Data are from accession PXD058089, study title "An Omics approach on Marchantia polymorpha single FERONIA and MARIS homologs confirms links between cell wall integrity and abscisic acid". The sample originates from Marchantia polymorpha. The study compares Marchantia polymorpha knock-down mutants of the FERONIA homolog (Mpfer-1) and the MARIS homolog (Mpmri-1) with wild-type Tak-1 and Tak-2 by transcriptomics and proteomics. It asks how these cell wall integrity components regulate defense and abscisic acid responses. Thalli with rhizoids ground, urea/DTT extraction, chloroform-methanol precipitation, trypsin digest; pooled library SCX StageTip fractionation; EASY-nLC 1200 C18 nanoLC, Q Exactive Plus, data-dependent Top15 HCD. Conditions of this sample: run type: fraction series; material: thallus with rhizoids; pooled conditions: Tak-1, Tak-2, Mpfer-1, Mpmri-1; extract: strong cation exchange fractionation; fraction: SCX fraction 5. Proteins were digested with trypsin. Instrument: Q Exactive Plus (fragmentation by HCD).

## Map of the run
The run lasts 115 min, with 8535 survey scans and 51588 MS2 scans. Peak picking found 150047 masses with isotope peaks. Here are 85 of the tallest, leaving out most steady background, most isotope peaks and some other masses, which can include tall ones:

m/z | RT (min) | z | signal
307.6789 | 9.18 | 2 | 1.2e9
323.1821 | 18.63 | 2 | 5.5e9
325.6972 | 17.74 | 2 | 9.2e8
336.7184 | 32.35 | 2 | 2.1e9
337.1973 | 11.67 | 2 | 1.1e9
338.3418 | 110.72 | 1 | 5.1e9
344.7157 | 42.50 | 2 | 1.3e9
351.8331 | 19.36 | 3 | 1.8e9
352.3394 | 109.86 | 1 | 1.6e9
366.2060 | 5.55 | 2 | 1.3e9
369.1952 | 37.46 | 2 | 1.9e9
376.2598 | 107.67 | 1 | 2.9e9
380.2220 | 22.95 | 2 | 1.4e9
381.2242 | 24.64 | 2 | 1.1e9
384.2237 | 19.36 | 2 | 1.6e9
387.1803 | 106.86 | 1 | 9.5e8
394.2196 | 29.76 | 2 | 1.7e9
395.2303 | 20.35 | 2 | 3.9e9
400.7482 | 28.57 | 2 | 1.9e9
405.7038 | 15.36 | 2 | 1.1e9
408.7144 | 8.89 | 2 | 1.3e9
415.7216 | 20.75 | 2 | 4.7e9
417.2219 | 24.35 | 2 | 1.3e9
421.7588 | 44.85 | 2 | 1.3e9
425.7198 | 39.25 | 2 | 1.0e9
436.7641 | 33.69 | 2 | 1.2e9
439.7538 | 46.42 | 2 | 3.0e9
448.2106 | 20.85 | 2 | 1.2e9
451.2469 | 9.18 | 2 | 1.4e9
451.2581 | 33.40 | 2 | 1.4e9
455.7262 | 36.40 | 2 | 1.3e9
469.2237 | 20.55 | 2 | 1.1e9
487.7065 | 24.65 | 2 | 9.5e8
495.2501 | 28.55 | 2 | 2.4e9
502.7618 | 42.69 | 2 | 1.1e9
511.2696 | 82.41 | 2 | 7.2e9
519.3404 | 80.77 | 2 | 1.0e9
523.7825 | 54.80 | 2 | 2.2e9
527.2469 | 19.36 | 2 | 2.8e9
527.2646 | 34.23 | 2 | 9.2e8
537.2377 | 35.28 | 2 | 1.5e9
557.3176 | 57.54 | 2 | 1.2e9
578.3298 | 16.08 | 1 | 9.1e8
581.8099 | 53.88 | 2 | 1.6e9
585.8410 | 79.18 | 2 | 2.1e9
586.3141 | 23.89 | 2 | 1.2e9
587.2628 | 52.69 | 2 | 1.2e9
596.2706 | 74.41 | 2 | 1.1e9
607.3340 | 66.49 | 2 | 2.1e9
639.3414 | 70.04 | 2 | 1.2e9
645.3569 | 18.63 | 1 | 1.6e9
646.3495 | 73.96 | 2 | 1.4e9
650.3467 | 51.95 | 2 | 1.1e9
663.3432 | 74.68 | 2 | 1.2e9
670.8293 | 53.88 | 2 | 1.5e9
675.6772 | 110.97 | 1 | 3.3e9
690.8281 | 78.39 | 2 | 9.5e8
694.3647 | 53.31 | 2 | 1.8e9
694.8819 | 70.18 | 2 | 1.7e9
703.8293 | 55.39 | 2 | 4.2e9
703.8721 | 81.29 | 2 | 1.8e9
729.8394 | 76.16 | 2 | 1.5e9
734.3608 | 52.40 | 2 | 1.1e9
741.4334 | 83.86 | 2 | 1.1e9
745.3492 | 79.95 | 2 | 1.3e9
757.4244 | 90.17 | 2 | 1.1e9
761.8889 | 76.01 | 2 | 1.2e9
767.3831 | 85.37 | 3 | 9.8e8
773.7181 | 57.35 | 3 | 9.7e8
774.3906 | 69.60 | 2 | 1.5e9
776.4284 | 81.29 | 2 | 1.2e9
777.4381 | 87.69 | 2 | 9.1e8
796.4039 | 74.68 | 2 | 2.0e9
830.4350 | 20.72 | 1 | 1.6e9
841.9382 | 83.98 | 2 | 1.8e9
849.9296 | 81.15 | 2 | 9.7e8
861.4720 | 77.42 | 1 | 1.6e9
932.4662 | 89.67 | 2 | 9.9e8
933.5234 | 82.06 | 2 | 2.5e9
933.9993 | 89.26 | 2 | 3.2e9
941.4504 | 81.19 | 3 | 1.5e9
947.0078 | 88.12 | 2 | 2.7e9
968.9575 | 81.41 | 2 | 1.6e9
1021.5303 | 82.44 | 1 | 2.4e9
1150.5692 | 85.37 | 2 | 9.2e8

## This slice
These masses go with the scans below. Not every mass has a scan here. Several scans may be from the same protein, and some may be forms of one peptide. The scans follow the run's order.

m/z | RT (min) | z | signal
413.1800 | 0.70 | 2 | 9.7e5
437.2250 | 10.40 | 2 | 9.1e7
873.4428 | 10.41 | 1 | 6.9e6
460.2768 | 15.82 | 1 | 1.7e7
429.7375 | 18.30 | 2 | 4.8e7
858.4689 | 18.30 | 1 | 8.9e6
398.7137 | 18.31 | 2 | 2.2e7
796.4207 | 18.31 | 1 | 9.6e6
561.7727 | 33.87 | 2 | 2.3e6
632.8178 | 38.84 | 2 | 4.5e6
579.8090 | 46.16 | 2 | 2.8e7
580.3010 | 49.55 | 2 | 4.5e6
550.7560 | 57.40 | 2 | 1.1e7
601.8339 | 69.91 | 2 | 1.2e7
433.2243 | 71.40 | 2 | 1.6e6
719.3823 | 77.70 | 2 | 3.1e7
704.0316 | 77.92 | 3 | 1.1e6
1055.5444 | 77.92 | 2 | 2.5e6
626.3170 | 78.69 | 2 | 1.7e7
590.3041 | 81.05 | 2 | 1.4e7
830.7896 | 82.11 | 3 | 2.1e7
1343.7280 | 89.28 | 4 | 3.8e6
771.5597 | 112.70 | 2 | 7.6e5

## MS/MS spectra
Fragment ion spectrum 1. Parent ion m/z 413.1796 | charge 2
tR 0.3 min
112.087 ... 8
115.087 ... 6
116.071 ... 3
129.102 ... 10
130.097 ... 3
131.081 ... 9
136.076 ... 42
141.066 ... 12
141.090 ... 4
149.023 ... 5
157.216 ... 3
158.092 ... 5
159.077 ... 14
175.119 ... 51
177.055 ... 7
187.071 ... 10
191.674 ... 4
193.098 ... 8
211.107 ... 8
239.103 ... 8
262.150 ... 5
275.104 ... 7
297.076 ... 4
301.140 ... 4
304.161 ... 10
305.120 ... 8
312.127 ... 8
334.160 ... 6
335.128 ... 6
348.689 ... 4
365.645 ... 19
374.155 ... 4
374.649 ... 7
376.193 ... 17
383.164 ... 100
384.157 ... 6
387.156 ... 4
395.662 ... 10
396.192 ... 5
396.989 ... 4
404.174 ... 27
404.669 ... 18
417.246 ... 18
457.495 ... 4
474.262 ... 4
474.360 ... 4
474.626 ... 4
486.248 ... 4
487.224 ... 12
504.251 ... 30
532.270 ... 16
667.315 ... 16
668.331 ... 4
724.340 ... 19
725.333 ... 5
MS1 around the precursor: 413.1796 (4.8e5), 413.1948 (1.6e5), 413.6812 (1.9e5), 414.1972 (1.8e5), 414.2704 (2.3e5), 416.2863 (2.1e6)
Candidate: none found

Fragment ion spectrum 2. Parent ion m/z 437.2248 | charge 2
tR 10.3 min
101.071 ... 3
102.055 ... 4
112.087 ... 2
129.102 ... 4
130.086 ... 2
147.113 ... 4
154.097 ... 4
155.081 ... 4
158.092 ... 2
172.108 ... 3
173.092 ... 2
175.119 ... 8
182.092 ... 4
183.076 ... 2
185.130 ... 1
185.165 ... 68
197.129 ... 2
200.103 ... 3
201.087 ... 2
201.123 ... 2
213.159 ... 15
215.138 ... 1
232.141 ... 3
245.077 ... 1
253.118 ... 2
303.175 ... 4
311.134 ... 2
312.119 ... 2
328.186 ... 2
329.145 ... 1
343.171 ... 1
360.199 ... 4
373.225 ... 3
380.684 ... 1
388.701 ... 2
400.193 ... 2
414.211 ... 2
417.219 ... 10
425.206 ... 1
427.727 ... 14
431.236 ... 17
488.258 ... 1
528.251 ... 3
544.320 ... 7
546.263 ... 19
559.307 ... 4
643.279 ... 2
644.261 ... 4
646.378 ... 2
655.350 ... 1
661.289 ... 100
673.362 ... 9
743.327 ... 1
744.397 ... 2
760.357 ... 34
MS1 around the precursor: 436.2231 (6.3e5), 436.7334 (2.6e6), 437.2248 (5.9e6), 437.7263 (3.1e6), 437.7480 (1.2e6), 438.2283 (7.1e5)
Candidate: IVDENGAR
ID confidence: confident
Lower-ranked matches: n/a
Interpreted peaks:
101.071 ... 3 n/a
102.055 ... 4 Imm-E
112.087 ... 2 Imm-R-NH3
129.102 ... 4 n/a
130.086 ... 2 n/a
147.113 ... 4 n/a
154.097 ... 4 n/a
155.081 ... 4 n/a
158.092 ... 2 y1-NH3
172.108 ... 3 n/a
173.092 ... 2 n/a
175.119 ... 8 y1
182.092 ... 4 n/a
183.076 ... 2 n/a
185.130 ... 1 n/a
185.165 ... 68 a2
197.129 ... 2 n/a
200.103 ... 3 n/a
201.087 ... 2 n/a
201.123 ... 2 n/a
213.159 ... 15 b2
215.138 ... 1 n/a
232.141 ... 3 n/a
245.077 ... 1 internal DE
253.118 ... 2 n/a
303.175 ... 4 y3
311.134 ... 2 n/a
312.119 ... 2 n/a
328.186 ... 2 b3
329.145 ... 1 n/a
343.171 ... 1 n/a
360.199 ... 4 n/a
373.225 ... 3 n/a
380.684 ... 1 y7++
388.701 ... 2 n/a
400.193 ... 2 y4-NH3
414.211 ... 2 n/a
417.219 ... 10 y4
425.206 ... 1 n/a
427.727 ... 14 n/a
431.236 ... 17 n/a
488.258 ... 1 n/a
528.251 ... 3 y5-H2O
544.320 ... 7 n/a
546.263 ... 19 y5
559.307 ... 4 n/a
643.279 ... 2 y6-H2O
644.261 ... 4 y6-NH3
646.378 ... 2 n/a
655.350 ... 1 n/a
661.289 ... 100 y6
673.362 ... 9 n/a
743.327 ... 1 y7-NH3
744.397 ... 2 n/a
760.357 ... 34 y7

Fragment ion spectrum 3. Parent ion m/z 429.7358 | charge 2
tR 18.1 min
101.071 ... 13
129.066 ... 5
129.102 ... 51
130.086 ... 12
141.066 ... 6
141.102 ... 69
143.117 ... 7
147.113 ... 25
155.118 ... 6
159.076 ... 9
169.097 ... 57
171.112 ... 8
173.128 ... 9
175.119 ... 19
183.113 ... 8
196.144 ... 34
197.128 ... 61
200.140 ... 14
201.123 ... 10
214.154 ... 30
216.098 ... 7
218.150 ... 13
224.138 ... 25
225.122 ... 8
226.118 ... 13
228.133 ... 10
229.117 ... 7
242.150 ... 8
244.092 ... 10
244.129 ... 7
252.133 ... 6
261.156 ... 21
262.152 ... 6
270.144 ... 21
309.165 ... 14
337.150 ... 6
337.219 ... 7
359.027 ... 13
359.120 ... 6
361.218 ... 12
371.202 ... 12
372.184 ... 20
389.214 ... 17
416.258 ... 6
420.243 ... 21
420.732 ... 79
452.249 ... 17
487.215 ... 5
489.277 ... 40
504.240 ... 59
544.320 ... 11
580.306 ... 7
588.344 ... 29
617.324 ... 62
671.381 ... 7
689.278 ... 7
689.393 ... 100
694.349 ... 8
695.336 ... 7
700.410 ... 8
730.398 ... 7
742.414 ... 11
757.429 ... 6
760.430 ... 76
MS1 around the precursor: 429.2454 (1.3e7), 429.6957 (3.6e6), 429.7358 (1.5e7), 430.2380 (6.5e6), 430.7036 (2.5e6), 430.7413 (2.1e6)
Candidate: QLLDQNK
ID confidence: confident
Lower-ranked matches: n/a
Interpreted peaks:
101.071 ... 13 a1
129.066 ... 5 n/a
129.102 ... 51 y1-H2O
130.086 ... 12 y1-NH3
141.066 ... 6 n/a
141.102 ... 69 n/a
143.117 ... 7 n/a
147.113 ... 25 y1
155.118 ... 6 n/a
159.076 ... 9 n/a
169.097 ... 57 n/a
171.112 ... 8 n/a
173.128 ... 9 n/a
175.119 ... 19 n/a
183.113 ... 8 n/a
196.144 ... 34 n/a
197.128 ... 61 n/a
200.140 ... 14 n/a
201.123 ... 10 n/a
214.154 ... 30 a2
216.098 ... 7 n/a
218.150 ... 13 n/a
224.138 ... 25 b2-H2O
225.122 ... 8 b2-NH3
226.118 ... 13 n/a
228.133 ... 10 n/a
229.117 ... 7 n/a
242.150 ... 8 b2
244.092 ... 10 n/a
244.129 ... 7 y2-NH3
252.133 ... 6 n/a
261.156 ... 21 y2
262.152 ... 6 n/a
270.144 ... 21 n/a
309.165 ... 14 y5++
337.150 ... 6 n/a
337.219 ... 7 b3-H2O
359.027 ... 13 n/a
359.120 ... 6 n/a
361.218 ... 12 n/a
371.202 ... 12 y3-H2O
372.184 ... 20 y3-NH3
389.214 ... 17 y3
416.258 ... 6 n/a
420.243 ... 21 n/a
420.732 ... 79 parent-H2O++
452.249 ... 17 b4-H2O
487.215 ... 5 y4-NH3
489.277 ... 40 n/a
504.240 ... 59 y4
544.320 ... 11 n/a
580.306 ... 7 b5-H2O
588.344 ... 29 n/a
617.324 ... 62 y5
671.381 ... 7 n/a
689.278 ... 7 n/a
689.393 ... 100 n/a
694.349 ... 8 b6-H2O
695.336 ... 7 b6-NH3
700.410 ... 8 n/a
730.398 ... 7 n/a
742.414 ... 11 n/a
757.429 ... 6 n/a
760.430 ... 76 n/a

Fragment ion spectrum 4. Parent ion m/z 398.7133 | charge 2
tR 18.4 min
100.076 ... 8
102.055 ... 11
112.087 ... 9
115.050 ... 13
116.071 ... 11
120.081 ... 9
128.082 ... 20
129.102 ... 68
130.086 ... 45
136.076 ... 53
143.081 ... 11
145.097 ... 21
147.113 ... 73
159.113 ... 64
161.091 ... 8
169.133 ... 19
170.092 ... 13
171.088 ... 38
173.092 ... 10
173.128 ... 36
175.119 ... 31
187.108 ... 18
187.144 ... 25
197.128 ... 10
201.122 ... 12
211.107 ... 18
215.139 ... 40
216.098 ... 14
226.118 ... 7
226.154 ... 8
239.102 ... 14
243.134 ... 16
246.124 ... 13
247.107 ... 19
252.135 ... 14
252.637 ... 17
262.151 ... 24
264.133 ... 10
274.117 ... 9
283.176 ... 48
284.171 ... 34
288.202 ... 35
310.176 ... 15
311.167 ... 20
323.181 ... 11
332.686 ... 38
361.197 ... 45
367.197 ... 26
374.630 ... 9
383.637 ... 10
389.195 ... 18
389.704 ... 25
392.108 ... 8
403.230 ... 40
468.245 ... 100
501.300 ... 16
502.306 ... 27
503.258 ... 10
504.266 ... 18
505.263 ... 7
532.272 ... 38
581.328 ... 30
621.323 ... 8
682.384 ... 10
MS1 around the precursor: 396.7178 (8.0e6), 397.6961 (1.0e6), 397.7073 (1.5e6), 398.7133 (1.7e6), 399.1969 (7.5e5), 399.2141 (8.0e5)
Candidate: GGTITGYK
ID confidence: confident
Lower-ranked matches: n/a
Interpreted peaks:
100.076 ... 8 n/a
102.055 ... 11 n/a
112.087 ... 9 n/a
115.050 ... 13 b2
116.071 ... 11 n/a
120.081 ... 9 n/a
128.082 ... 20 n/a
129.102 ... 68 y1-H2O
130.086 ... 45 y1-NH3
136.076 ... 53 Imm-Y
143.081 ... 11 n/a
145.097 ... 21 n/a
147.113 ... 73 y1
159.113 ... 64 n/a
161.091 ... 8 n/a
169.133 ... 19 n/a
170.092 ... 13 n/a
171.088 ... 38 n/a
173.092 ... 10 n/a
173.128 ... 36 n/a
175.119 ... 31 n/a
187.108 ... 18 n/a
187.144 ... 25 n/a
197.128 ... 10 n/a
201.122 ... 12 n/a
211.107 ... 18 n/a
215.139 ... 40 n/a
216.098 ... 14 b3
226.118 ... 7 n/a
226.154 ... 8 n/a
239.102 ... 14 n/a
243.134 ... 16 n/a
246.124 ... 13 n/a
247.107 ... 19 n/a
252.135 ... 14 n/a
252.637 ... 17 n/a
262.151 ... 24 n/a
264.133 ... 10 n/a
274.117 ... 9 n/a
283.176 ... 48 n/a
284.171 ... 34 n/a
288.202 ... 35 n/a
310.176 ... 15 y2
311.167 ... 20 n/a
323.181 ... 11 n/a
332.686 ... 38 y6-H2O++
361.197 ... 45 y7-H2O++
367.197 ... 26 y3
374.630 ... 9 n/a
383.637 ... 10 n/a
389.195 ... 18 n/a
389.704 ... 25 parent-H2O++
392.108 ... 8 n/a
403.230 ... 40 n/a
468.245 ... 100 y4
501.300 ... 16 n/a
502.306 ... 27 n/a
503.258 ... 10 n/a
504.266 ... 18 n/a
505.263 ... 7 n/a
532.272 ... 38 n/a
581.328 ... 30 y5
621.323 ... 8 n/a
682.384 ... 10 n/a

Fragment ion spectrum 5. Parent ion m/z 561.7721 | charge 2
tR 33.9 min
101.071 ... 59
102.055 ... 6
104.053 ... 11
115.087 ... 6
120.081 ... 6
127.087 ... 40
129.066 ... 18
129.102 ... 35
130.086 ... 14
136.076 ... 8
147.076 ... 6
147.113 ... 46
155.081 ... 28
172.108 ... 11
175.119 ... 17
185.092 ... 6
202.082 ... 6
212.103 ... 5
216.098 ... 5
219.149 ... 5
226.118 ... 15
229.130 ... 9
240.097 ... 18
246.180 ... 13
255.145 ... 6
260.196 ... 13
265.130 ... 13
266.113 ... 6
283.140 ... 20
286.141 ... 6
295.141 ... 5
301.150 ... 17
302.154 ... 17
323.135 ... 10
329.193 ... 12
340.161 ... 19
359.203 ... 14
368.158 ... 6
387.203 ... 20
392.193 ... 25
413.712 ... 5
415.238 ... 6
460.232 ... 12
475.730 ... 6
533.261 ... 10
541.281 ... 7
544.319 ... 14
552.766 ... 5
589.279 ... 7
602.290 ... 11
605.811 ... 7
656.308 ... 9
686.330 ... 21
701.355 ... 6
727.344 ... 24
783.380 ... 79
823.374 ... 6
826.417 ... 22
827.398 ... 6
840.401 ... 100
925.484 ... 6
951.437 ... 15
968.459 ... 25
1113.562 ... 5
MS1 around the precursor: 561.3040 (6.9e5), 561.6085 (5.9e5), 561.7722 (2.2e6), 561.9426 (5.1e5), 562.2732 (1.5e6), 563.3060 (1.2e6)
Candidate: GPQGPPQ[Deamidated]MGPR
ID confidence: confident
Lower-ranked matches: n/a
Interpreted peaks:
101.071 ... 59 Imm-Q
102.055 ... 6 n/a
104.053 ... 11 Imm-M
115.087 ... 6 n/a
120.081 ... 6 n/a
127.087 ... 40 a2
129.066 ... 18 n/a
129.102 ... 35 n/a
130.086 ... 14 n/a
136.076 ... 8 n/a
147.076 ... 6 n/a
147.113 ... 46 n/a
155.081 ... 28 b2
172.108 ... 11 n/a
175.119 ... 17 y1
185.092 ... 6 n/a
202.082 ... 6 n/a
212.103 ... 5 n/a
216.098 ... 5 n/a
219.149 ... 5 n/a
226.118 ... 15 internal PQ
229.130 ... 9 n/a
240.097 ... 18 n/a
246.180 ... 13 n/a
255.145 ... 6 a3
260.196 ... 13 n/a
265.130 ... 13 b3-H2O
266.113 ... 6 b3-NH3
283.140 ... 20 b3
286.141 ... 6 n/a
295.141 ... 5 y5++
301.150 ... 17 n/a
302.154 ... 17 n/a
323.135 ... 10 b4-NH3
329.193 ... 12 y3
340.161 ... 19 b4
359.203 ... 14 n/a
368.158 ... 6 n/a
387.203 ... 20 n/a
392.193 ... 25 y7++
413.712 ... 5 n/a
415.238 ... 6 n/a
460.232 ... 12 y4
475.730 ... 6 n/a
533.261 ... 10 y10++
541.281 ... 7 n/a
544.319 ... 14 n/a
552.766 ... 5 parent-H2O++
589.279 ... 7 y5
602.290 ... 11 n/a
605.811 ... 7 n/a
656.308 ... 9 n/a
686.330 ... 21 y6
701.355 ... 6 n/a
727.344 ... 24 n/a
783.380 ... 79 y7
823.374 ... 6 y8-NH3
826.417 ... 22 n/a
827.398 ... 6 n/a
840.401 ... 100 y8
925.484 ... 6 n/a
951.437 ... 15 y9-NH3
968.459 ... 25 y9
1113.562 ... 5 n/a

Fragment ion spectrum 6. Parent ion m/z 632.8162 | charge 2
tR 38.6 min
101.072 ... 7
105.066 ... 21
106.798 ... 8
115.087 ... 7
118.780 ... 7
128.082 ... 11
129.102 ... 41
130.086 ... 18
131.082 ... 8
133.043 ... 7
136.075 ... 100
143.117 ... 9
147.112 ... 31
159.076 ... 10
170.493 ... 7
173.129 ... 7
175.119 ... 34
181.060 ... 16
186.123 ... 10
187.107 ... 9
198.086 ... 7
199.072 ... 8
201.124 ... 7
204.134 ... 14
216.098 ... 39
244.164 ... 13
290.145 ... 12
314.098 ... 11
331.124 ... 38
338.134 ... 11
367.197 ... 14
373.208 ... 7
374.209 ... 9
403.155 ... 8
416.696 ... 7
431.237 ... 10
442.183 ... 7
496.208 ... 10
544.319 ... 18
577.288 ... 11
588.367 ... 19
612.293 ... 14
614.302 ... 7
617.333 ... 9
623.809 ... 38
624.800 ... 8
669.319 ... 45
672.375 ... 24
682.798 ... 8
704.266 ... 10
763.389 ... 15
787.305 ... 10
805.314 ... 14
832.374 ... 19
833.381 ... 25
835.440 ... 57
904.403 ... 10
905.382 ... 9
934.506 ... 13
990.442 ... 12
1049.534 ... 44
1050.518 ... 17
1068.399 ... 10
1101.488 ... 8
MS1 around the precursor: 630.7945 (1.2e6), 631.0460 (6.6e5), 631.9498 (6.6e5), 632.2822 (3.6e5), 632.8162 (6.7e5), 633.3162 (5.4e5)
Candidate: SQDVYQLQQR
ID confidence: confident
Lower-ranked matches: n/a
Interpreted peaks:
101.072 ... 7 Imm-Q
105.066 ... 21 n/a
106.798 ... 8 n/a
115.087 ... 7 n/a
118.780 ... 7 n/a
128.082 ... 11 n/a
129.102 ... 41 n/a
130.086 ... 18 n/a
131.082 ... 8 n/a
133.043 ... 7 n/a
136.075 ... 100 Imm-Y
143.117 ... 9 n/a
147.112 ... 31 n/a
159.076 ... 10 n/a
170.493 ... 7 n/a
173.129 ... 7 n/a
175.119 ... 34 y1
181.060 ... 16 n/a
186.123 ... 10 n/a
187.107 ... 9 n/a
198.086 ... 7 b2-H2O
199.072 ... 8 b2-NH3
201.124 ... 7 n/a
204.134 ... 14 n/a
216.098 ... 39 b2
244.164 ... 13 n/a
290.145 ... 12 n/a
314.098 ... 11 b3-NH3
331.124 ... 38 b3
338.134 ... 11 n/a
367.197 ... 14 n/a
373.208 ... 7 n/a
374.209 ... 9 n/a
403.155 ... 8 n/a
416.696 ... 7 n/a
431.237 ... 10 y3
442.183 ... 7 n/a
496.208 ... 10 n/a
544.319 ... 18 y4
577.288 ... 11 n/a
588.367 ... 19 n/a
612.293 ... 14 n/a
614.302 ... 7 n/a
617.333 ... 9 n/a
623.809 ... 38 parent-H2O++
624.800 ... 8 n/a
669.319 ... 45 n/a
672.375 ... 24 y5
682.798 ... 8 n/a
704.266 ... 10 n/a
763.389 ... 15 n/a
787.305 ... 10 n/a
805.314 ... 14 n/a
832.374 ... 19 n/a
833.381 ... 25 n/a
835.440 ... 57 y6
904.403 ... 10 n/a
905.382 ... 9 n/a
934.506 ... 13 y7
990.442 ... 12 n/a
1049.534 ... 44 y8
1050.518 ... 17 n/a
1068.399 ... 10 n/a
1101.488 ... 8 n/a

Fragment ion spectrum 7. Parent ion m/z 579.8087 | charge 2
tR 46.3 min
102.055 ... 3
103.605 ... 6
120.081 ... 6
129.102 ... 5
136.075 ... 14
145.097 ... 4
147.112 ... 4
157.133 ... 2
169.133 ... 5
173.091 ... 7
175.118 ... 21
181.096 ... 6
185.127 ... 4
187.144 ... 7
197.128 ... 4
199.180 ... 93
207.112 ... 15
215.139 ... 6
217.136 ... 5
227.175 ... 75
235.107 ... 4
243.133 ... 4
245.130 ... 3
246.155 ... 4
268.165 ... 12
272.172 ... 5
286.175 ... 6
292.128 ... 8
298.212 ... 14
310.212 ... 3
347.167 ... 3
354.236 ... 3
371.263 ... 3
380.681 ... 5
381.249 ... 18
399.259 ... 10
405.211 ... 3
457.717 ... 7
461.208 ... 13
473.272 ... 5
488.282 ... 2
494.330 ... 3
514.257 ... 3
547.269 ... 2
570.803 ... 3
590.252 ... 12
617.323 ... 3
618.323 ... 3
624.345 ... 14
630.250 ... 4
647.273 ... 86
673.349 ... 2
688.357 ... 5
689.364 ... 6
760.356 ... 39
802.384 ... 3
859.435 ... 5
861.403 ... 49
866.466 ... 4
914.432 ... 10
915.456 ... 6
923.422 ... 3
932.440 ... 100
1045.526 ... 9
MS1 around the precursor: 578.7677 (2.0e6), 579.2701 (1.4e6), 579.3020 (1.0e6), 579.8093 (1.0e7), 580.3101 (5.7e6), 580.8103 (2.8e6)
Candidate: LLATIGENGDR
ID confidence: confident
Lower-ranked matches: n/a
Interpreted peaks:
102.055 ... 3 Imm-E
103.605 ... 6 n/a
120.081 ... 6 n/a
129.102 ... 5 n/a
136.075 ... 14 n/a
145.097 ... 4 internal AT-CO
147.112 ... 4 n/a
157.133 ... 2 internal LA-CO
169.133 ... 5 n/a
173.091 ... 7 internal AT
175.118 ... 21 y1
181.096 ... 6 n/a
185.127 ... 4 internal LA
187.144 ... 7 internal TI-CO
197.128 ... 4 internal TI-H2O
199.180 ... 93 a2
207.112 ... 15 n/a
215.139 ... 6 internal TI
217.136 ... 5 n/a
227.175 ... 75 b2
235.107 ... 4 n/a
243.133 ... 4 n/a
245.130 ... 3 n/a
246.155 ... 4 n/a
268.165 ... 12 internal LAT-H2O
272.172 ... 5 n/a
286.175 ... 6 internal LAT
292.128 ... 8 n/a
298.212 ... 14 b3
310.212 ... 3 n/a
347.167 ... 3 y3
354.236 ... 3 n/a
371.263 ... 3 a4
380.681 ... 5 y7++
381.249 ... 18 b4-H2O
399.259 ... 10 b4
405.211 ... 3 n/a
457.717 ... 7 y9-H2O++
461.208 ... 13 y4
473.272 ... 5 n/a
488.282 ... 2 n/a
494.330 ... 3 b5-H2O
514.257 ... 3 y10-H2O++
547.269 ... 2 n/a
570.803 ... 3 parent-H2O++
590.252 ... 12 y5
617.323 ... 3 n/a
618.323 ... 3 n/a
624.345 ... 14 n/a
630.250 ... 4 y6-NH3
647.273 ... 86 y6
673.349 ... 2 n/a
688.357 ... 5 n/a
689.364 ... 6 n/a
760.356 ... 39 y7
802.384 ... 3 n/a
859.435 ... 5 n/a
861.403 ... 49 y8
866.466 ... 4 n/a
914.432 ... 10 y9-H2O
915.456 ... 6 n/a
923.422 ... 3 n/a
932.440 ... 100 y9
1045.526 ... 9 y10

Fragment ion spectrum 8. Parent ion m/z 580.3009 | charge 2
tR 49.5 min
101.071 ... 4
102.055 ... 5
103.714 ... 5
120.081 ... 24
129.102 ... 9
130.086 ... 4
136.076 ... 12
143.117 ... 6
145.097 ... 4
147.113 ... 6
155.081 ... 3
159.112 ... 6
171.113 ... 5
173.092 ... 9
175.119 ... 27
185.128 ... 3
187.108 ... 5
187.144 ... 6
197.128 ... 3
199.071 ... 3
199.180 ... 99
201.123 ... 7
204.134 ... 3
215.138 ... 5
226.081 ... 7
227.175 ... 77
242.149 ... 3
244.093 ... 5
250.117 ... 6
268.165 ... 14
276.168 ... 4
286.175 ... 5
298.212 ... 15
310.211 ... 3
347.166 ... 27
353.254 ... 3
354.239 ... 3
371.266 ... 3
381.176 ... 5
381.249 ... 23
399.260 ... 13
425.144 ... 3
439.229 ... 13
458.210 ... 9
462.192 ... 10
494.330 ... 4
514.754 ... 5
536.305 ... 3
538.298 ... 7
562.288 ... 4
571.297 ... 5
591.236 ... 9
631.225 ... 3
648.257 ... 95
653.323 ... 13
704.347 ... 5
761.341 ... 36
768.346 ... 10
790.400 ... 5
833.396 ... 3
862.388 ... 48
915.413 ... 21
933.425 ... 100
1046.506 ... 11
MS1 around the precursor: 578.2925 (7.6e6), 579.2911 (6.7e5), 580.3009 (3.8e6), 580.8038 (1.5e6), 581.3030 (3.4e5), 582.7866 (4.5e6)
Compared with scan 7, the neutral mass is about 0.98 Da heavier. Recurring here: that scan's b2, b3, b4, y1 and y3. Shifted by that mass, divided by the ion's charge: that scan's y4 to 462.192, y5 to 591.236, y6 to 648.257, y7 to 761.341, y7++ to 381.176.
Candidate: LLATIGEN[Deamidated]GDR
ID confidence: confident
Lower-ranked matches: n/a
Interpreted peaks:
101.071 ... 4 n/a
102.055 ... 5 Imm-E
103.714 ... 5 n/a
120.081 ... 24 n/a
129.102 ... 9 n/a
130.086 ... 4 n/a
136.076 ... 12 n/a
143.117 ... 6 internal IG-CO
145.097 ... 4 internal AT-CO
147.113 ... 6 n/a
155.081 ... 3 internal AT-H2O
159.112 ... 6 n/a
171.113 ... 5 internal IG
173.092 ... 9 internal AT
175.119 ... 27 y1
185.128 ... 3 internal LA
187.108 ... 5 n/a
187.144 ... 6 internal TI-CO
197.128 ... 3 internal TI-H2O
199.071 ... 3 n/a
199.180 ... 99 a2
201.123 ... 7 n/a
204.134 ... 3 n/a
215.138 ... 5 internal TI
226.081 ... 7 n/a
227.175 ... 77 b2
242.149 ... 3 n/a
244.093 ... 5 n/a
250.117 ... 6 n/a
268.165 ... 14 internal LAT-H2O
276.168 ... 4 n/a
286.175 ... 5 internal LAT
298.212 ... 15 b3
310.211 ... 3 n/a
347.166 ... 27 y3
353.254 ... 3 n/a
354.239 ... 3 n/a
371.266 ... 3 a4
381.176 ... 5 y7++
381.249 ... 23 b4-H2O
399.260 ... 13 b4
425.144 ... 3 n/a
439.229 ... 13 n/a
458.210 ... 9 y9-H2O++
462.192 ... 10 y4
494.330 ... 4 b5-H2O
514.754 ... 5 y10-H2O++
536.305 ... 3 n/a
538.298 ... 7 n/a
562.288 ... 4 n/a
571.297 ... 5 parent-H2O++
591.236 ... 9 y5
631.225 ... 3 y6-NH3
648.257 ... 95 y6
653.323 ... 13 n/a
704.347 ... 5 n/a
761.341 ... 36 y7
768.346 ... 10 n/a
790.400 ... 5 n/a
833.396 ... 3 n/a
862.388 ... 48 y8
915.413 ... 21 y9-H2O
933.425 ... 100 y9
1046.506 ... 11 y10

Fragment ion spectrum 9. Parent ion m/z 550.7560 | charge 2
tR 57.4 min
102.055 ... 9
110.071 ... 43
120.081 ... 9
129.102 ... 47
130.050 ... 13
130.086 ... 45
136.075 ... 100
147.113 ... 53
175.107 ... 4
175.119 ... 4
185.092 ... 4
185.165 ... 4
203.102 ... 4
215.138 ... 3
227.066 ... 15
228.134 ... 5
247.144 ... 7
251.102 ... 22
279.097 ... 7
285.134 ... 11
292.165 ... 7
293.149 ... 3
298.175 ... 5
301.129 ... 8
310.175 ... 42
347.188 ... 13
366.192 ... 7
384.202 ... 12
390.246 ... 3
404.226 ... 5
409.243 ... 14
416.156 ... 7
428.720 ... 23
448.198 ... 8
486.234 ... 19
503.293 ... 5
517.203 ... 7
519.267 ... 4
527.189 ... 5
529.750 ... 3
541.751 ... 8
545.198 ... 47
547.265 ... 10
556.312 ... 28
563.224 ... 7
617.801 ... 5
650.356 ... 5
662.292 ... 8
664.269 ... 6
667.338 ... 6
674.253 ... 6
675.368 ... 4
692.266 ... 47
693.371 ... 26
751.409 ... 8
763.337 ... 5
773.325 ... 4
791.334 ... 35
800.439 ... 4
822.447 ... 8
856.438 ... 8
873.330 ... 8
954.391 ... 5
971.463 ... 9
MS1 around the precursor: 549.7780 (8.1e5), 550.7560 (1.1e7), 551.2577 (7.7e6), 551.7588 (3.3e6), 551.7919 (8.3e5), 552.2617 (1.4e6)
Candidate: [Acetyl]-SDYHFVYK
ID confidence: confident
Lower-ranked matches: n/a
Interpreted peaks:
102.055 ... 9 a1
110.071 ... 43 Imm-H
120.081 ... 9 Imm-F
129.102 ... 47 y1-H2O
130.050 ... 13 b1
130.086 ... 45 y1-NH3
136.075 ... 100 Imm-Y
147.113 ... 53 y1
175.107 ... 4 n/a
175.119 ... 4 n/a
185.092 ... 4 n/a
185.165 ... 4 n/a
203.102 ... 4 n/a
215.138 ... 3 n/a
227.066 ... 15 b2-H2O
228.134 ... 5 n/a
247.144 ... 7 internal FV
251.102 ... 22 n/a
279.097 ... 7 n/a
285.134 ... 11 internal HF
292.165 ... 7 y2-H2O
293.149 ... 3 y2-NH3
298.175 ... 5 n/a
301.129 ... 8 internal YH
310.175 ... 42 y2
347.188 ... 13 y5++
366.192 ... 7 n/a
384.202 ... 12 internal HFV
390.246 ... 3 n/a
404.226 ... 5 n/a
409.243 ... 14 y3
416.156 ... 7 internal DYH
428.720 ... 23 y6++
448.198 ... 8 internal YHF
486.234 ... 19 y7++
503.293 ... 5 n/a
517.203 ... 7 a4
519.267 ... 4 n/a
527.189 ... 5 b4-H2O
529.750 ... 3 n/a
541.751 ... 8 parent-H2O++
545.198 ... 47 b4
547.265 ... 10 internal YHFV
556.312 ... 28 y4
563.224 ... 7 internal DYHF
617.801 ... 5 n/a
650.356 ... 5 n/a
662.292 ... 8 n/a
664.269 ... 6 a5
667.338 ... 6 n/a
674.253 ... 6 b5-H2O
675.368 ... 4 n/a
692.266 ... 47 b5
693.371 ... 26 y5
751.409 ... 8 n/a
763.337 ... 5 a6
773.325 ... 4 b6-H2O
791.334 ... 35 b6
800.439 ... 4 n/a
822.447 ... 8 n/a
856.438 ... 8 y6
873.330 ... 8 n/a
954.391 ... 5 b7
971.463 ... 9 y7
Probably mixed in: DYATFVGTAR, 2+, precursor 550.77. Ions: y1 175.119, b2 279.097, y4 404.226, y5 503.293, y6 650.356, y7 751.409, y8 822.447

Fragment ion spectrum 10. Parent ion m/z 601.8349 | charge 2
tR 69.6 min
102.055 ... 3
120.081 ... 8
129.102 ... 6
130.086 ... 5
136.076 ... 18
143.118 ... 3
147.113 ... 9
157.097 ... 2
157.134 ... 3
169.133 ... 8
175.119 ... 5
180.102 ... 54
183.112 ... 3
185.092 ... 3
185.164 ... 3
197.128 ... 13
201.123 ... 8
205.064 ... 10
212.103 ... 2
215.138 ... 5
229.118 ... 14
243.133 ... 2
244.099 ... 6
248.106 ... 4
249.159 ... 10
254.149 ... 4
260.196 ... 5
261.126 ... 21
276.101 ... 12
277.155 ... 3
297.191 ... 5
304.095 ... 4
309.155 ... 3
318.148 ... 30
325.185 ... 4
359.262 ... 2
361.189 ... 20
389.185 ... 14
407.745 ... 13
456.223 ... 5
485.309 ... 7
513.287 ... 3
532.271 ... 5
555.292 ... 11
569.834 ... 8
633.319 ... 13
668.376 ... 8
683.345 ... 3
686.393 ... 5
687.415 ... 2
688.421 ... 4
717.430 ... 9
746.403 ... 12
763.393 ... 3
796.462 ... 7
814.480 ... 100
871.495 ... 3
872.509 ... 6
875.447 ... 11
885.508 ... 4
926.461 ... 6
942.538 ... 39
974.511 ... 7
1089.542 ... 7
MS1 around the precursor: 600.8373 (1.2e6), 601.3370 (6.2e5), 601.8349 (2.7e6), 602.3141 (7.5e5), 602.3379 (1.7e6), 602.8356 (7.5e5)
Candidate: LM[Oxidation]GAPPNFVIK
ID confidence: confident
Lower-ranked matches: n/a
Interpreted peaks:
102.055 ... 3 n/a
120.081 ... 8 Imm-F
129.102 ... 6 y1-H2O
130.086 ... 5 y1-NH3
136.076 ... 18 n/a
143.118 ... 3 n/a
147.113 ... 9 y1
157.097 ... 2 n/a
157.134 ... 3 n/a
169.133 ... 8 n/a
175.119 ... 5 n/a
180.102 ... 54 n/a
183.112 ... 3 n/a
185.092 ... 3 n/a
185.164 ... 3 n/a
197.128 ... 13 b2-CH4SO
201.123 ... 8 n/a
205.064 ... 10 internal M[Oxidation]G
212.103 ... 2 internal PN
215.138 ... 5 n/a
229.118 ... 14 n/a
243.133 ... 2 n/a
244.099 ... 6 n/a
248.106 ... 4 n/a
249.159 ... 10 n/a
254.149 ... 4 b3-CH4SO
260.196 ... 5 y2
261.126 ... 21 b2
276.101 ... 12 internal M[Oxidation]GA
277.155 ... 3 n/a
297.191 ... 5 n/a
304.095 ... 4 n/a
309.155 ... 3 internal PPN
318.148 ... 30 b3
325.185 ... 4 b4-CH4SO
359.262 ... 2 y3
361.189 ... 20 a4
389.185 ... 14 b4
407.745 ... 13 y7++
456.223 ... 5 internal PPNF
485.309 ... 7 n/a
513.287 ... 3 n/a
532.271 ... 5 n/a
555.292 ... 11 internal PPNFV
569.834 ... 8 parent-CH4SO++
633.319 ... 13 n/a
668.376 ... 8 internal PPNFVI
683.345 ... 3 n/a
686.393 ... 5 n/a
687.415 ... 2 n/a
688.421 ... 4 n/a
717.430 ... 9 y6
746.403 ... 12 n/a
763.393 ... 3 n/a
796.462 ... 7 n/a
814.480 ... 100 y7
871.495 ... 3 n/a
872.509 ... 6 n/a
875.447 ... 11 n/a
885.508 ... 4 n/a
926.461 ... 6 n/a
942.538 ... 39 y9
974.511 ... 7 n/a
1089.542 ... 7 n/a

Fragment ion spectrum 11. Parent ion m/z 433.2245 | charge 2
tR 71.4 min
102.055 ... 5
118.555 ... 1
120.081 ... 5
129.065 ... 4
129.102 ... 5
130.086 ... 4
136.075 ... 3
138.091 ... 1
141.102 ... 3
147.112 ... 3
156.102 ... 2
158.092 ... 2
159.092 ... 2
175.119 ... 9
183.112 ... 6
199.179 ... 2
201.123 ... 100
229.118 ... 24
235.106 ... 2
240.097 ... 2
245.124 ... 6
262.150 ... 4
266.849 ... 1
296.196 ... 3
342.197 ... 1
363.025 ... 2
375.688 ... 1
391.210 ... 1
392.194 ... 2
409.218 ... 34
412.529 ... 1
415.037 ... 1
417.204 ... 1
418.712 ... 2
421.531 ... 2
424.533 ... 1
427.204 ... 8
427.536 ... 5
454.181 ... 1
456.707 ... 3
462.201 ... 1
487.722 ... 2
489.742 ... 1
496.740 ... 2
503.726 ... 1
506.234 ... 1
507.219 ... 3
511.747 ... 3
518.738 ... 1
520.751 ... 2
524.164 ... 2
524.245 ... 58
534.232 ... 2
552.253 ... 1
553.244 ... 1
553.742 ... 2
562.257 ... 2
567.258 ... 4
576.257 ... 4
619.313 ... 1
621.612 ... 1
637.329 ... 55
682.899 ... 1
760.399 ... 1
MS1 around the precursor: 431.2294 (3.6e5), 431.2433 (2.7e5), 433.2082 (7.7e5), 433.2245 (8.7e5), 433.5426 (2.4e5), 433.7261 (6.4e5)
Candidate: DLIDFSR
ID confidence: confident
Lower-ranked matches: n/a
Interpreted peaks:
102.055 ... 5 n/a
118.555 ... 1 n/a
120.081 ... 5 Imm-F
129.065 ... 4 n/a
129.102 ... 5 n/a
130.086 ... 4 n/a
136.075 ... 3 n/a
138.091 ... 1 n/a
141.102 ... 3 n/a
147.112 ... 3 n/a
156.102 ... 2 n/a
158.092 ... 2 y1-NH3
159.092 ... 2 n/a
175.119 ... 9 y1
183.112 ... 6 n/a
199.179 ... 2 n/a
201.123 ... 100 a2
229.118 ... 24 b2
235.106 ... 2 internal FS
240.097 ... 2 n/a
245.124 ... 6 y2-NH3
262.150 ... 4 y2
266.849 ... 1 n/a
296.196 ... 3 n/a
342.197 ... 1 n/a
363.025 ... 2 n/a
375.688 ... 1 n/a
391.210 ... 1 y3-H2O
392.194 ... 2 y3-NH3
409.218 ... 34 y3
412.529 ... 1 n/a
415.037 ... 1 n/a
417.204 ... 1 n/a
418.712 ... 2 n/a
421.531 ... 2 n/a
424.533 ... 1 n/a
427.204 ... 8 n/a
427.536 ... 5 n/a
454.181 ... 1 n/a
456.707 ... 3 n/a
462.201 ... 1 n/a
487.722 ... 2 n/a
489.742 ... 1 n/a
496.740 ... 2 n/a
503.726 ... 1 n/a
506.234 ... 1 y4-H2O
507.219 ... 3 y4-NH3
511.747 ... 3 n/a
518.738 ... 1 n/a
520.751 ... 2 n/a
524.164 ... 2 n/a
524.245 ... 58 y4
534.232 ... 2 n/a
552.253 ... 1 n/a
553.244 ... 1 n/a
553.742 ... 2 n/a
562.257 ... 2 n/a
567.258 ... 4 n/a
576.257 ... 4 n/a
619.313 ... 1 y5-H2O
621.612 ... 1 n/a
637.329 ... 55 y5
682.899 ... 1 n/a
760.399 ... 1 n/a

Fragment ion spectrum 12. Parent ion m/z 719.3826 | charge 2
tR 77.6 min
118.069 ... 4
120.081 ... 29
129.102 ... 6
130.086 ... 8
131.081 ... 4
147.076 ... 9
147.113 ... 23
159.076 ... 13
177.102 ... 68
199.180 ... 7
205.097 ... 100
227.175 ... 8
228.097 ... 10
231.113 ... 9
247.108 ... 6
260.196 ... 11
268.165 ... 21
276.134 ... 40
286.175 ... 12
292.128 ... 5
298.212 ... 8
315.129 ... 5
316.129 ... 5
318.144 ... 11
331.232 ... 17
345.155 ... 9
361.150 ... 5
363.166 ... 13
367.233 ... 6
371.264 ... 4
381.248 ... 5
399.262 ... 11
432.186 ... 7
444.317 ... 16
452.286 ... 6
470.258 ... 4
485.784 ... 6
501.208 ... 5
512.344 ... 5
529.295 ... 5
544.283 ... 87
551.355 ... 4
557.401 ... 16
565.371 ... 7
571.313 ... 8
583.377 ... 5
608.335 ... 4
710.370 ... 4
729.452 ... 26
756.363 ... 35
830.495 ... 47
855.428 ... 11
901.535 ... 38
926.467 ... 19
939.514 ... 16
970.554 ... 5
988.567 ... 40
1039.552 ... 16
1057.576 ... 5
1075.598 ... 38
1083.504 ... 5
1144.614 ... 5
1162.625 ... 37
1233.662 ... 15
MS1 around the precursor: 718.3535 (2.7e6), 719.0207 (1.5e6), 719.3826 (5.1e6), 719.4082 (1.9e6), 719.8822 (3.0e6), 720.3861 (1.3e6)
Candidate: GFASSSATGDILAIK
ID confidence: confident
Lower-ranked matches: n/a
Interpreted peaks:
118.069 ... 4 n/a
120.081 ... 29 Imm-F
129.102 ... 6 y1-H2O
130.086 ... 8 y1-NH3
131.081 ... 4 internal AS-CO
147.076 ... 9 n/a
147.113 ... 23 y1
159.076 ... 13 internal AS
177.102 ... 68 a2
199.180 ... 7 internal IL-CO
205.097 ... 100 b2
227.175 ... 8 internal IL
228.097 ... 10 n/a
231.113 ... 9 n/a
247.108 ... 6 n/a
260.196 ... 11 y2
268.165 ... 21 n/a
276.134 ... 40 b3
286.175 ... 12 n/a
292.128 ... 5 n/a
298.212 ... 8 internal ILA
315.129 ... 5 n/a
316.129 ... 5 n/a
318.144 ... 11 n/a
331.232 ... 17 y3
345.155 ... 9 b4-H2O
361.150 ... 5 n/a
363.166 ... 13 b4
367.233 ... 6 n/a
371.264 ... 4 n/a
381.248 ... 5 n/a
399.262 ... 11 n/a
432.186 ... 7 b5-H2O
444.317 ... 16 y4
452.286 ... 6 n/a
470.258 ... 4 n/a
485.784 ... 6 y10-H2O++
501.208 ... 5 n/a
512.344 ... 5 n/a
529.295 ... 5 y11-H2O++
544.283 ... 87 n/a
551.355 ... 4 n/a
557.401 ... 16 y5
565.371 ... 7 n/a
571.313 ... 8 n/a
583.377 ... 5 n/a
608.335 ... 4 y13-H2O++
710.370 ... 4 parent-H2O++
729.452 ... 26 y7
756.363 ... 35 n/a
830.495 ... 47 y8
855.428 ... 11 n/a
901.535 ... 38 y9
926.467 ... 19 n/a
939.514 ... 16 n/a
970.554 ... 5 y10-H2O
988.567 ... 40 y10
1039.552 ... 16 n/a
1057.576 ... 5 n/a
1075.598 ... 38 y11
1083.504 ... 5 n/a
1144.614 ... 5 y12-H2O
1162.625 ... 37 y12
1233.662 ... 15 y13

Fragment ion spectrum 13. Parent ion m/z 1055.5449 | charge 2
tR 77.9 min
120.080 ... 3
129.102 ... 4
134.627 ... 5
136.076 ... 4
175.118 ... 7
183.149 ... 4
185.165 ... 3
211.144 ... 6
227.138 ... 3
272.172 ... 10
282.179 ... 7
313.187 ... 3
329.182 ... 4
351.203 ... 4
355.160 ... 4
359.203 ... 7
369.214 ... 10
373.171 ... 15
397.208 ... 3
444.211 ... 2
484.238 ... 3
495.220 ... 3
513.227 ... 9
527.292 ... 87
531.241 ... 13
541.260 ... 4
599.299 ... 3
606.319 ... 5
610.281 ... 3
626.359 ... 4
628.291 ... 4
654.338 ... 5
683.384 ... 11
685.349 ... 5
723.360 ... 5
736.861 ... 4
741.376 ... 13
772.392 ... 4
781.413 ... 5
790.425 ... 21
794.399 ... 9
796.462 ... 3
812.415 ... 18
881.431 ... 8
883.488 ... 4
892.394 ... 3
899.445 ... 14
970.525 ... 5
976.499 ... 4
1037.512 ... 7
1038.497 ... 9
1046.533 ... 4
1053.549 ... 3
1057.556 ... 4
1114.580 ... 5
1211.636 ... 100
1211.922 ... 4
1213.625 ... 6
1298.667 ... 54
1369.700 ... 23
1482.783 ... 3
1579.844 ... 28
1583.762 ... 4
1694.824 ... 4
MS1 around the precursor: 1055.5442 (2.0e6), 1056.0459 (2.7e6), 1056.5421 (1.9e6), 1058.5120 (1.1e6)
Candidate: SALGSDPLASPGSSSLGVPASPR
ID confidence: confident
Lower-ranked matches: n/a
Interpreted peaks:
120.080 ... 3 n/a
129.102 ... 4 n/a
134.627 ... 5 n/a
136.076 ... 4 n/a
175.118 ... 7 y1
183.149 ... 4 internal PL-CO
185.165 ... 3 n/a
211.144 ... 6 internal PL
227.138 ... 3 n/a
272.172 ... 10 y2
282.179 ... 7 internal PLA
313.187 ... 3 n/a
329.182 ... 4 b4
351.203 ... 4 n/a
355.160 ... 4 n/a
359.203 ... 7 y3
369.214 ... 10 internal PLAS
373.171 ... 15 internal LGSD
397.208 ... 3 internal DPLA
444.211 ... 2 n/a
484.238 ... 3 n/a
495.220 ... 3 n/a
513.227 ... 9 b6-H2O
527.292 ... 87 y5
531.241 ... 13 b6
541.260 ... 4 n/a
599.299 ... 3 n/a
606.319 ... 5 y13++
610.281 ... 3 b7-H2O
626.359 ... 4 y6
628.291 ... 4 b7
654.338 ... 5 n/a
683.384 ... 11 y7
685.349 ... 5 y15++
723.360 ... 5 b8-H2O
736.861 ... 4 n/a
741.376 ... 13 b8
772.392 ... 4 n/a
781.413 ... 5 y17-H2O++
790.425 ... 21 y17++
794.399 ... 9 b9-H2O
796.462 ... 3 y8
812.415 ... 18 b9
881.431 ... 8 b10-H2O
883.488 ... 4 y9
892.394 ... 3 n/a
899.445 ... 14 b10
970.525 ... 5 y10
976.499 ... 4 y21++
1037.512 ... 7 n/a
1038.497 ... 9 n/a
1046.533 ... 4 parent-H2O++
1053.549 ... 3 n/a
1057.556 ... 4 y11
1114.580 ... 5 y12
1211.636 ... 100 y13
1211.922 ... 4 n/a
1213.625 ... 6 n/a
1298.667 ... 54 y14
1369.700 ... 23 y15
1482.783 ... 3 y16
1579.844 ... 28 y17
1583.762 ... 4 n/a
1694.824 ... 4 n/a

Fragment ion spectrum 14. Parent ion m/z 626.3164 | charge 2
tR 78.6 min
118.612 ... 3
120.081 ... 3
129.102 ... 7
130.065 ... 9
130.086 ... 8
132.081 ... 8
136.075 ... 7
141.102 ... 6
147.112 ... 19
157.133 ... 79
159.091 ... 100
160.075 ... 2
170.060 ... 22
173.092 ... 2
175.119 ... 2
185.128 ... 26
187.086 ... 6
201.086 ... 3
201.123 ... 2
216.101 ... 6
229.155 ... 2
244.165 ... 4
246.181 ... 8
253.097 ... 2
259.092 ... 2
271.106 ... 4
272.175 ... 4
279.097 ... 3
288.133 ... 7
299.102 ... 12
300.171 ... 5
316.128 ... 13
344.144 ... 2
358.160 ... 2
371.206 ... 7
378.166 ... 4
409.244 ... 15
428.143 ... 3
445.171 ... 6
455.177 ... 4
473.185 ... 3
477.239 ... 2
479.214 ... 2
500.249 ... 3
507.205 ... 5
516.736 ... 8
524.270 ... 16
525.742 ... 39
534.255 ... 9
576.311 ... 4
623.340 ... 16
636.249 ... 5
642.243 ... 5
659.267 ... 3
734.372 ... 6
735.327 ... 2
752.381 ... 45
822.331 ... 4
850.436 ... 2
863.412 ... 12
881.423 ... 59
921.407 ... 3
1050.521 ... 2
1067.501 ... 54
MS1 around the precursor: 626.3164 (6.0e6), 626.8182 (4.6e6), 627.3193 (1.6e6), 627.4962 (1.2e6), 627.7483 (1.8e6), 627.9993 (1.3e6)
Candidate: ALWEEVDYVK
ID confidence: confident
Lower-ranked matches: n/a
Interpreted peaks:
118.612 ... 3 n/a
120.081 ... 3 n/a
129.102 ... 7 y1-H2O
130.065 ... 9 n/a
130.086 ... 8 y1-NH3
132.081 ... 8 n/a
136.075 ... 7 Imm-Y
141.102 ... 6 n/a
147.112 ... 19 y1
157.133 ... 79 a2
159.091 ... 100 Imm-W
160.075 ... 2 n/a
170.060 ... 22 n/a
173.092 ... 2 n/a
175.119 ... 2 n/a
185.128 ... 26 b2
187.086 ... 6 n/a
201.086 ... 3 n/a
201.123 ... 2 n/a
216.101 ... 6 n/a
229.155 ... 2 y2-NH3
244.165 ... 4 n/a
246.181 ... 8 y2
253.097 ... 2 n/a
259.092 ... 2 internal EE
271.106 ... 4 n/a
272.175 ... 4 internal LW-CO
279.097 ... 3 internal DY
288.133 ... 7 internal WE-CO
299.102 ... 12 n/a
300.171 ... 5 internal LW
316.128 ... 13 internal WE
344.144 ... 2 internal EVD
358.160 ... 2 internal EEV
371.206 ... 7 b3
378.166 ... 4 internal VDY
409.244 ... 15 y3
428.143 ... 3 n/a
445.171 ... 6 internal WEE
455.177 ... 4 n/a
473.185 ... 3 internal EEVD
477.239 ... 2 n/a
479.214 ... 2 n/a
500.249 ... 3 b4
507.205 ... 5 internal EVDY
516.736 ... 8 n/a
524.270 ... 16 y4
525.742 ... 39 y8-NH3++
534.255 ... 9 y8++
576.311 ... 4 n/a
623.340 ... 16 y5
636.249 ... 5 n/a
642.243 ... 5 n/a
659.267 ... 3 n/a
734.372 ... 6 y6-H2O
735.327 ... 2 n/a
752.381 ... 45 y6
822.331 ... 4 n/a
850.436 ... 2 n/a
863.412 ... 12 y7-H2O
881.423 ... 59 y7
921.407 ... 3 n/a
1050.521 ... 2 n/a
1067.501 ... 54 y8

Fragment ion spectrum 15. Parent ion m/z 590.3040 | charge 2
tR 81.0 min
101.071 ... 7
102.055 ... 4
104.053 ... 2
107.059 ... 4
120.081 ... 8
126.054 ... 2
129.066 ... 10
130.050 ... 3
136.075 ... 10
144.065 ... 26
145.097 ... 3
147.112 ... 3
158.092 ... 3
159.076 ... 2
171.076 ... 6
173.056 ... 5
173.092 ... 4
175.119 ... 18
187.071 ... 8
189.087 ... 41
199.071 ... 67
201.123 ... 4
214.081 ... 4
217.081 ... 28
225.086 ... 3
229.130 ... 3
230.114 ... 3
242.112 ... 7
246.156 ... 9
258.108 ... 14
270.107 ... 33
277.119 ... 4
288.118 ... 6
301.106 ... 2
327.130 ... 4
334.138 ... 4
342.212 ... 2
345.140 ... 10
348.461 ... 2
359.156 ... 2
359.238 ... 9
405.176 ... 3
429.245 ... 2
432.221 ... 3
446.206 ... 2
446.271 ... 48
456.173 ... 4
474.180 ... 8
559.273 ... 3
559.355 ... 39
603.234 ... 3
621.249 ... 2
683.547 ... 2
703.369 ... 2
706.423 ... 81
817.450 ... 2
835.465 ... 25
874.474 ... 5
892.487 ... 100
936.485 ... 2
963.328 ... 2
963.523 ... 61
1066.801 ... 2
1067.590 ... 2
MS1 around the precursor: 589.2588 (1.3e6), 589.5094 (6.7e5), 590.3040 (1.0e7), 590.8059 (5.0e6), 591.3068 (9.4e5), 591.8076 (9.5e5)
Candidate: DTAGEFLSLAR
ID confidence: confident
Lower-ranked matches: n/a
Interpreted peaks:
101.071 ... 7 internal AG-CO
102.055 ... 4 Imm-E
104.053 ... 2 n/a
107.059 ... 4 n/a
120.081 ... 8 Imm-F
126.054 ... 2 n/a
129.066 ... 10 internal AG
130.050 ... 3 n/a
136.075 ... 10 n/a
144.065 ... 26 n/a
145.097 ... 3 internal TA-CO
147.112 ... 3 n/a
158.092 ... 3 y1-NH3
159.076 ... 2 internal GE-CO
171.076 ... 6 n/a
173.056 ... 5 n/a
173.092 ... 4 internal TA
175.119 ... 18 y1
187.071 ... 8 internal GE
189.087 ... 41 a2
199.071 ... 67 b2-H2O
201.123 ... 4 internal LS
214.081 ... 4 n/a
217.081 ... 28 b2
225.086 ... 3 n/a
229.130 ... 3 y2-NH3
230.114 ... 3 internal TAG
242.112 ... 7 n/a
246.156 ... 9 y2
258.108 ... 14 internal AGE
270.107 ... 33 b3-H2O
277.119 ... 4 internal EF
288.118 ... 6 b3
301.106 ... 2 n/a
327.130 ... 4 b4-H2O
334.138 ... 4 internal GEF
342.212 ... 2 y3-NH3
345.140 ... 10 b4
348.461 ... 2 n/a
359.156 ... 2 internal TAGE
359.238 ... 9 y3
405.176 ... 3 internal AGEF
429.245 ... 2 y4-NH3
432.221 ... 3 n/a
446.206 ... 2 n/a
446.271 ... 48 y4
456.173 ... 4 b5-H2O
474.180 ... 8 b5
559.273 ... 3 n/a
559.355 ... 39 y5
603.234 ... 3 b6-H2O
621.249 ... 2 b6
683.547 ... 2 n/a
703.369 ... 2 n/a
706.423 ... 81 y6
817.450 ... 2 y7-H2O
835.465 ... 25 y7
874.474 ... 5 y8-H2O
892.487 ... 100 y8
936.485 ... 2 n/a
963.328 ... 2 n/a
963.523 ... 61 y9
1066.801 ... 2 n/a
1067.590 ... 2 n/a

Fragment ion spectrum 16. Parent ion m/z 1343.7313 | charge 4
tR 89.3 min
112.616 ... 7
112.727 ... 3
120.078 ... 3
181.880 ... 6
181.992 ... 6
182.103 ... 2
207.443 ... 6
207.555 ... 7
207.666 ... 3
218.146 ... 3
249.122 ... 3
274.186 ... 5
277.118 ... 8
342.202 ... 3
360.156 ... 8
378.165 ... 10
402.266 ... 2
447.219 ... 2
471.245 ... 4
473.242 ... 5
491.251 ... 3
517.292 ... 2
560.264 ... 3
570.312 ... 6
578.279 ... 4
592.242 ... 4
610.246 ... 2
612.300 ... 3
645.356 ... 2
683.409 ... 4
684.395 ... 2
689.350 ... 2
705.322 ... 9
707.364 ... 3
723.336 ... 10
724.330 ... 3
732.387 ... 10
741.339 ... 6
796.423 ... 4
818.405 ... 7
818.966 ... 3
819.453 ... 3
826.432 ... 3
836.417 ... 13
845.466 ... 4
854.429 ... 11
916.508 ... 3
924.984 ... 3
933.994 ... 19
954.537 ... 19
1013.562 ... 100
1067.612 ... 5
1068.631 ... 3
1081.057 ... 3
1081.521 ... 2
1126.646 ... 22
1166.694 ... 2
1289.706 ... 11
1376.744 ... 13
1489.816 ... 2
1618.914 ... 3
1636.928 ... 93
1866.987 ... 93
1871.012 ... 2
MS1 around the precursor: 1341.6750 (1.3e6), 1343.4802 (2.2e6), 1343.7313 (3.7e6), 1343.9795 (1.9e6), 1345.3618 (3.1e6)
Candidate: unknown

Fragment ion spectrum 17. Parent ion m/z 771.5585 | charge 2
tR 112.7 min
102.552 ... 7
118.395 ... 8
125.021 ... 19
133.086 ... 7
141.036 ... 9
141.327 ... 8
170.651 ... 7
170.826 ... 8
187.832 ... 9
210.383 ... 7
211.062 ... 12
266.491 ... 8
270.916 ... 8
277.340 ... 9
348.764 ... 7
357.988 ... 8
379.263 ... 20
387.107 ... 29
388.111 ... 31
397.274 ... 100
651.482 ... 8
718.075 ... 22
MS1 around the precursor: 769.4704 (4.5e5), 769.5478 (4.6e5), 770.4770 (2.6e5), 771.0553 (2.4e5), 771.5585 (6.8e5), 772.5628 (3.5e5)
Candidate: unknown

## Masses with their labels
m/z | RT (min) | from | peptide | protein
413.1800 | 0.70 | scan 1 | unknown | -
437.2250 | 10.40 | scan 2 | IVDENGAR | Proteasome subunit beta (A0A176WC47)
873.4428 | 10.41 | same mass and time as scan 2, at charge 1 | IVDENGAR | Proteasome subunit beta (A0A176WC47)
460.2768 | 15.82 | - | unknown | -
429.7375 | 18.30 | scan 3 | QLLDQNK | Uncharacterized protein (A0AAF6BDD1)
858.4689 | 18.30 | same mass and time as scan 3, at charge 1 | QLLDQNK | Uncharacterized protein (A0AAF6BDD1)
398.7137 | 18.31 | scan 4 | GGTITGYK | Uncharacterized protein (A0AAF6BDD1)
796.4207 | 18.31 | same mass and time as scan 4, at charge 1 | GGTITGYK | Uncharacterized protein (A0AAF6BDD1)
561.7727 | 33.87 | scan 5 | GPQGPPQ[Deamidated]MGPR | Photosystem I reaction center subunit VI, chloroplastic (A0A176WF41)
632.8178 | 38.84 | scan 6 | SQDVYQLQQR | Transcriptional corepressor SEUSS (A0A176WPC4)
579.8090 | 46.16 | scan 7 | LLATIGENGDR | Proteasome subunit beta (A0A176WC47)
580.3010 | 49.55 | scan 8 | LLATIGEN[Deamidated]GDR | Proteasome subunit beta (A0A176WC47)
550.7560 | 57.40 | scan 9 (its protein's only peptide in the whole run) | [Acetyl]-SDYHFVYK | Phosducin domain-containing protein (A0A176W9W9) (rests on one peptide)
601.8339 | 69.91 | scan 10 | LM[Oxidation]GAPPNFVIK | Proteasome subunit beta (A0A176WC47)
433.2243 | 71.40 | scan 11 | DLIDFSR | Transcriptional corepressor SEUSS (A0A176WPC4)
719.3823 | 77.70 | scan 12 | GFASSSATGDILAIK | Photosystem I reaction center subunit VI, chloroplastic (A0A176WF41)
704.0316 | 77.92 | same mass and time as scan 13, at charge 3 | SALGSDPLASPGSSSLGVPASPR | Transcriptional corepressor SEUSS (A0A176WPC4)
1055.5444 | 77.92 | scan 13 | SALGSDPLASPGSSSLGVPASPR | Transcriptional corepressor SEUSS (A0A176WPC4)
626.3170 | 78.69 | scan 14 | ALWEEVDYVK | Uncharacterized protein (A0AAF6BDD1)
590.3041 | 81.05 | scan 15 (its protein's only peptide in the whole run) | DTAGEFLSLAR | UBA domain-containing protein (A0A176VMJ1) (rests on one peptide)
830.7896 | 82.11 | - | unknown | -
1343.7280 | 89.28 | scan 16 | unknown | -
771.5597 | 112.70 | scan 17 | unknown | -

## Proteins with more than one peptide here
- Scans 2, 7, 8 and 10: 3 peptides of Proteasome subunit beta (AXG93_402s1200, A0A176WC47). These scans cover residues 43-53 and 170-188 of its 219 residues.
- Scans 3, 4 and 14: 3 peptides of Uncharacterized protein (Mp_5g00220, A0AAF6BDD1). These scans cover residues 29-35, 68-77 and 114-121 of its 122 residues.
- Scans 5 and 12: 2 peptides of Photosystem I reaction center subunit VI, chloroplastic (AXG93_1838s1400, A0A176WF41). These scans cover residues 113-127 and 129-139 of its 142 residues.
- Scans 6, 11 and 13: 3 peptides of Transcriptional corepressor SEUSS (AXG93_1333s1110, A0A176WPC4). These scans cover residues 212-234, 400-409 and 780-786 of its 1166 residues.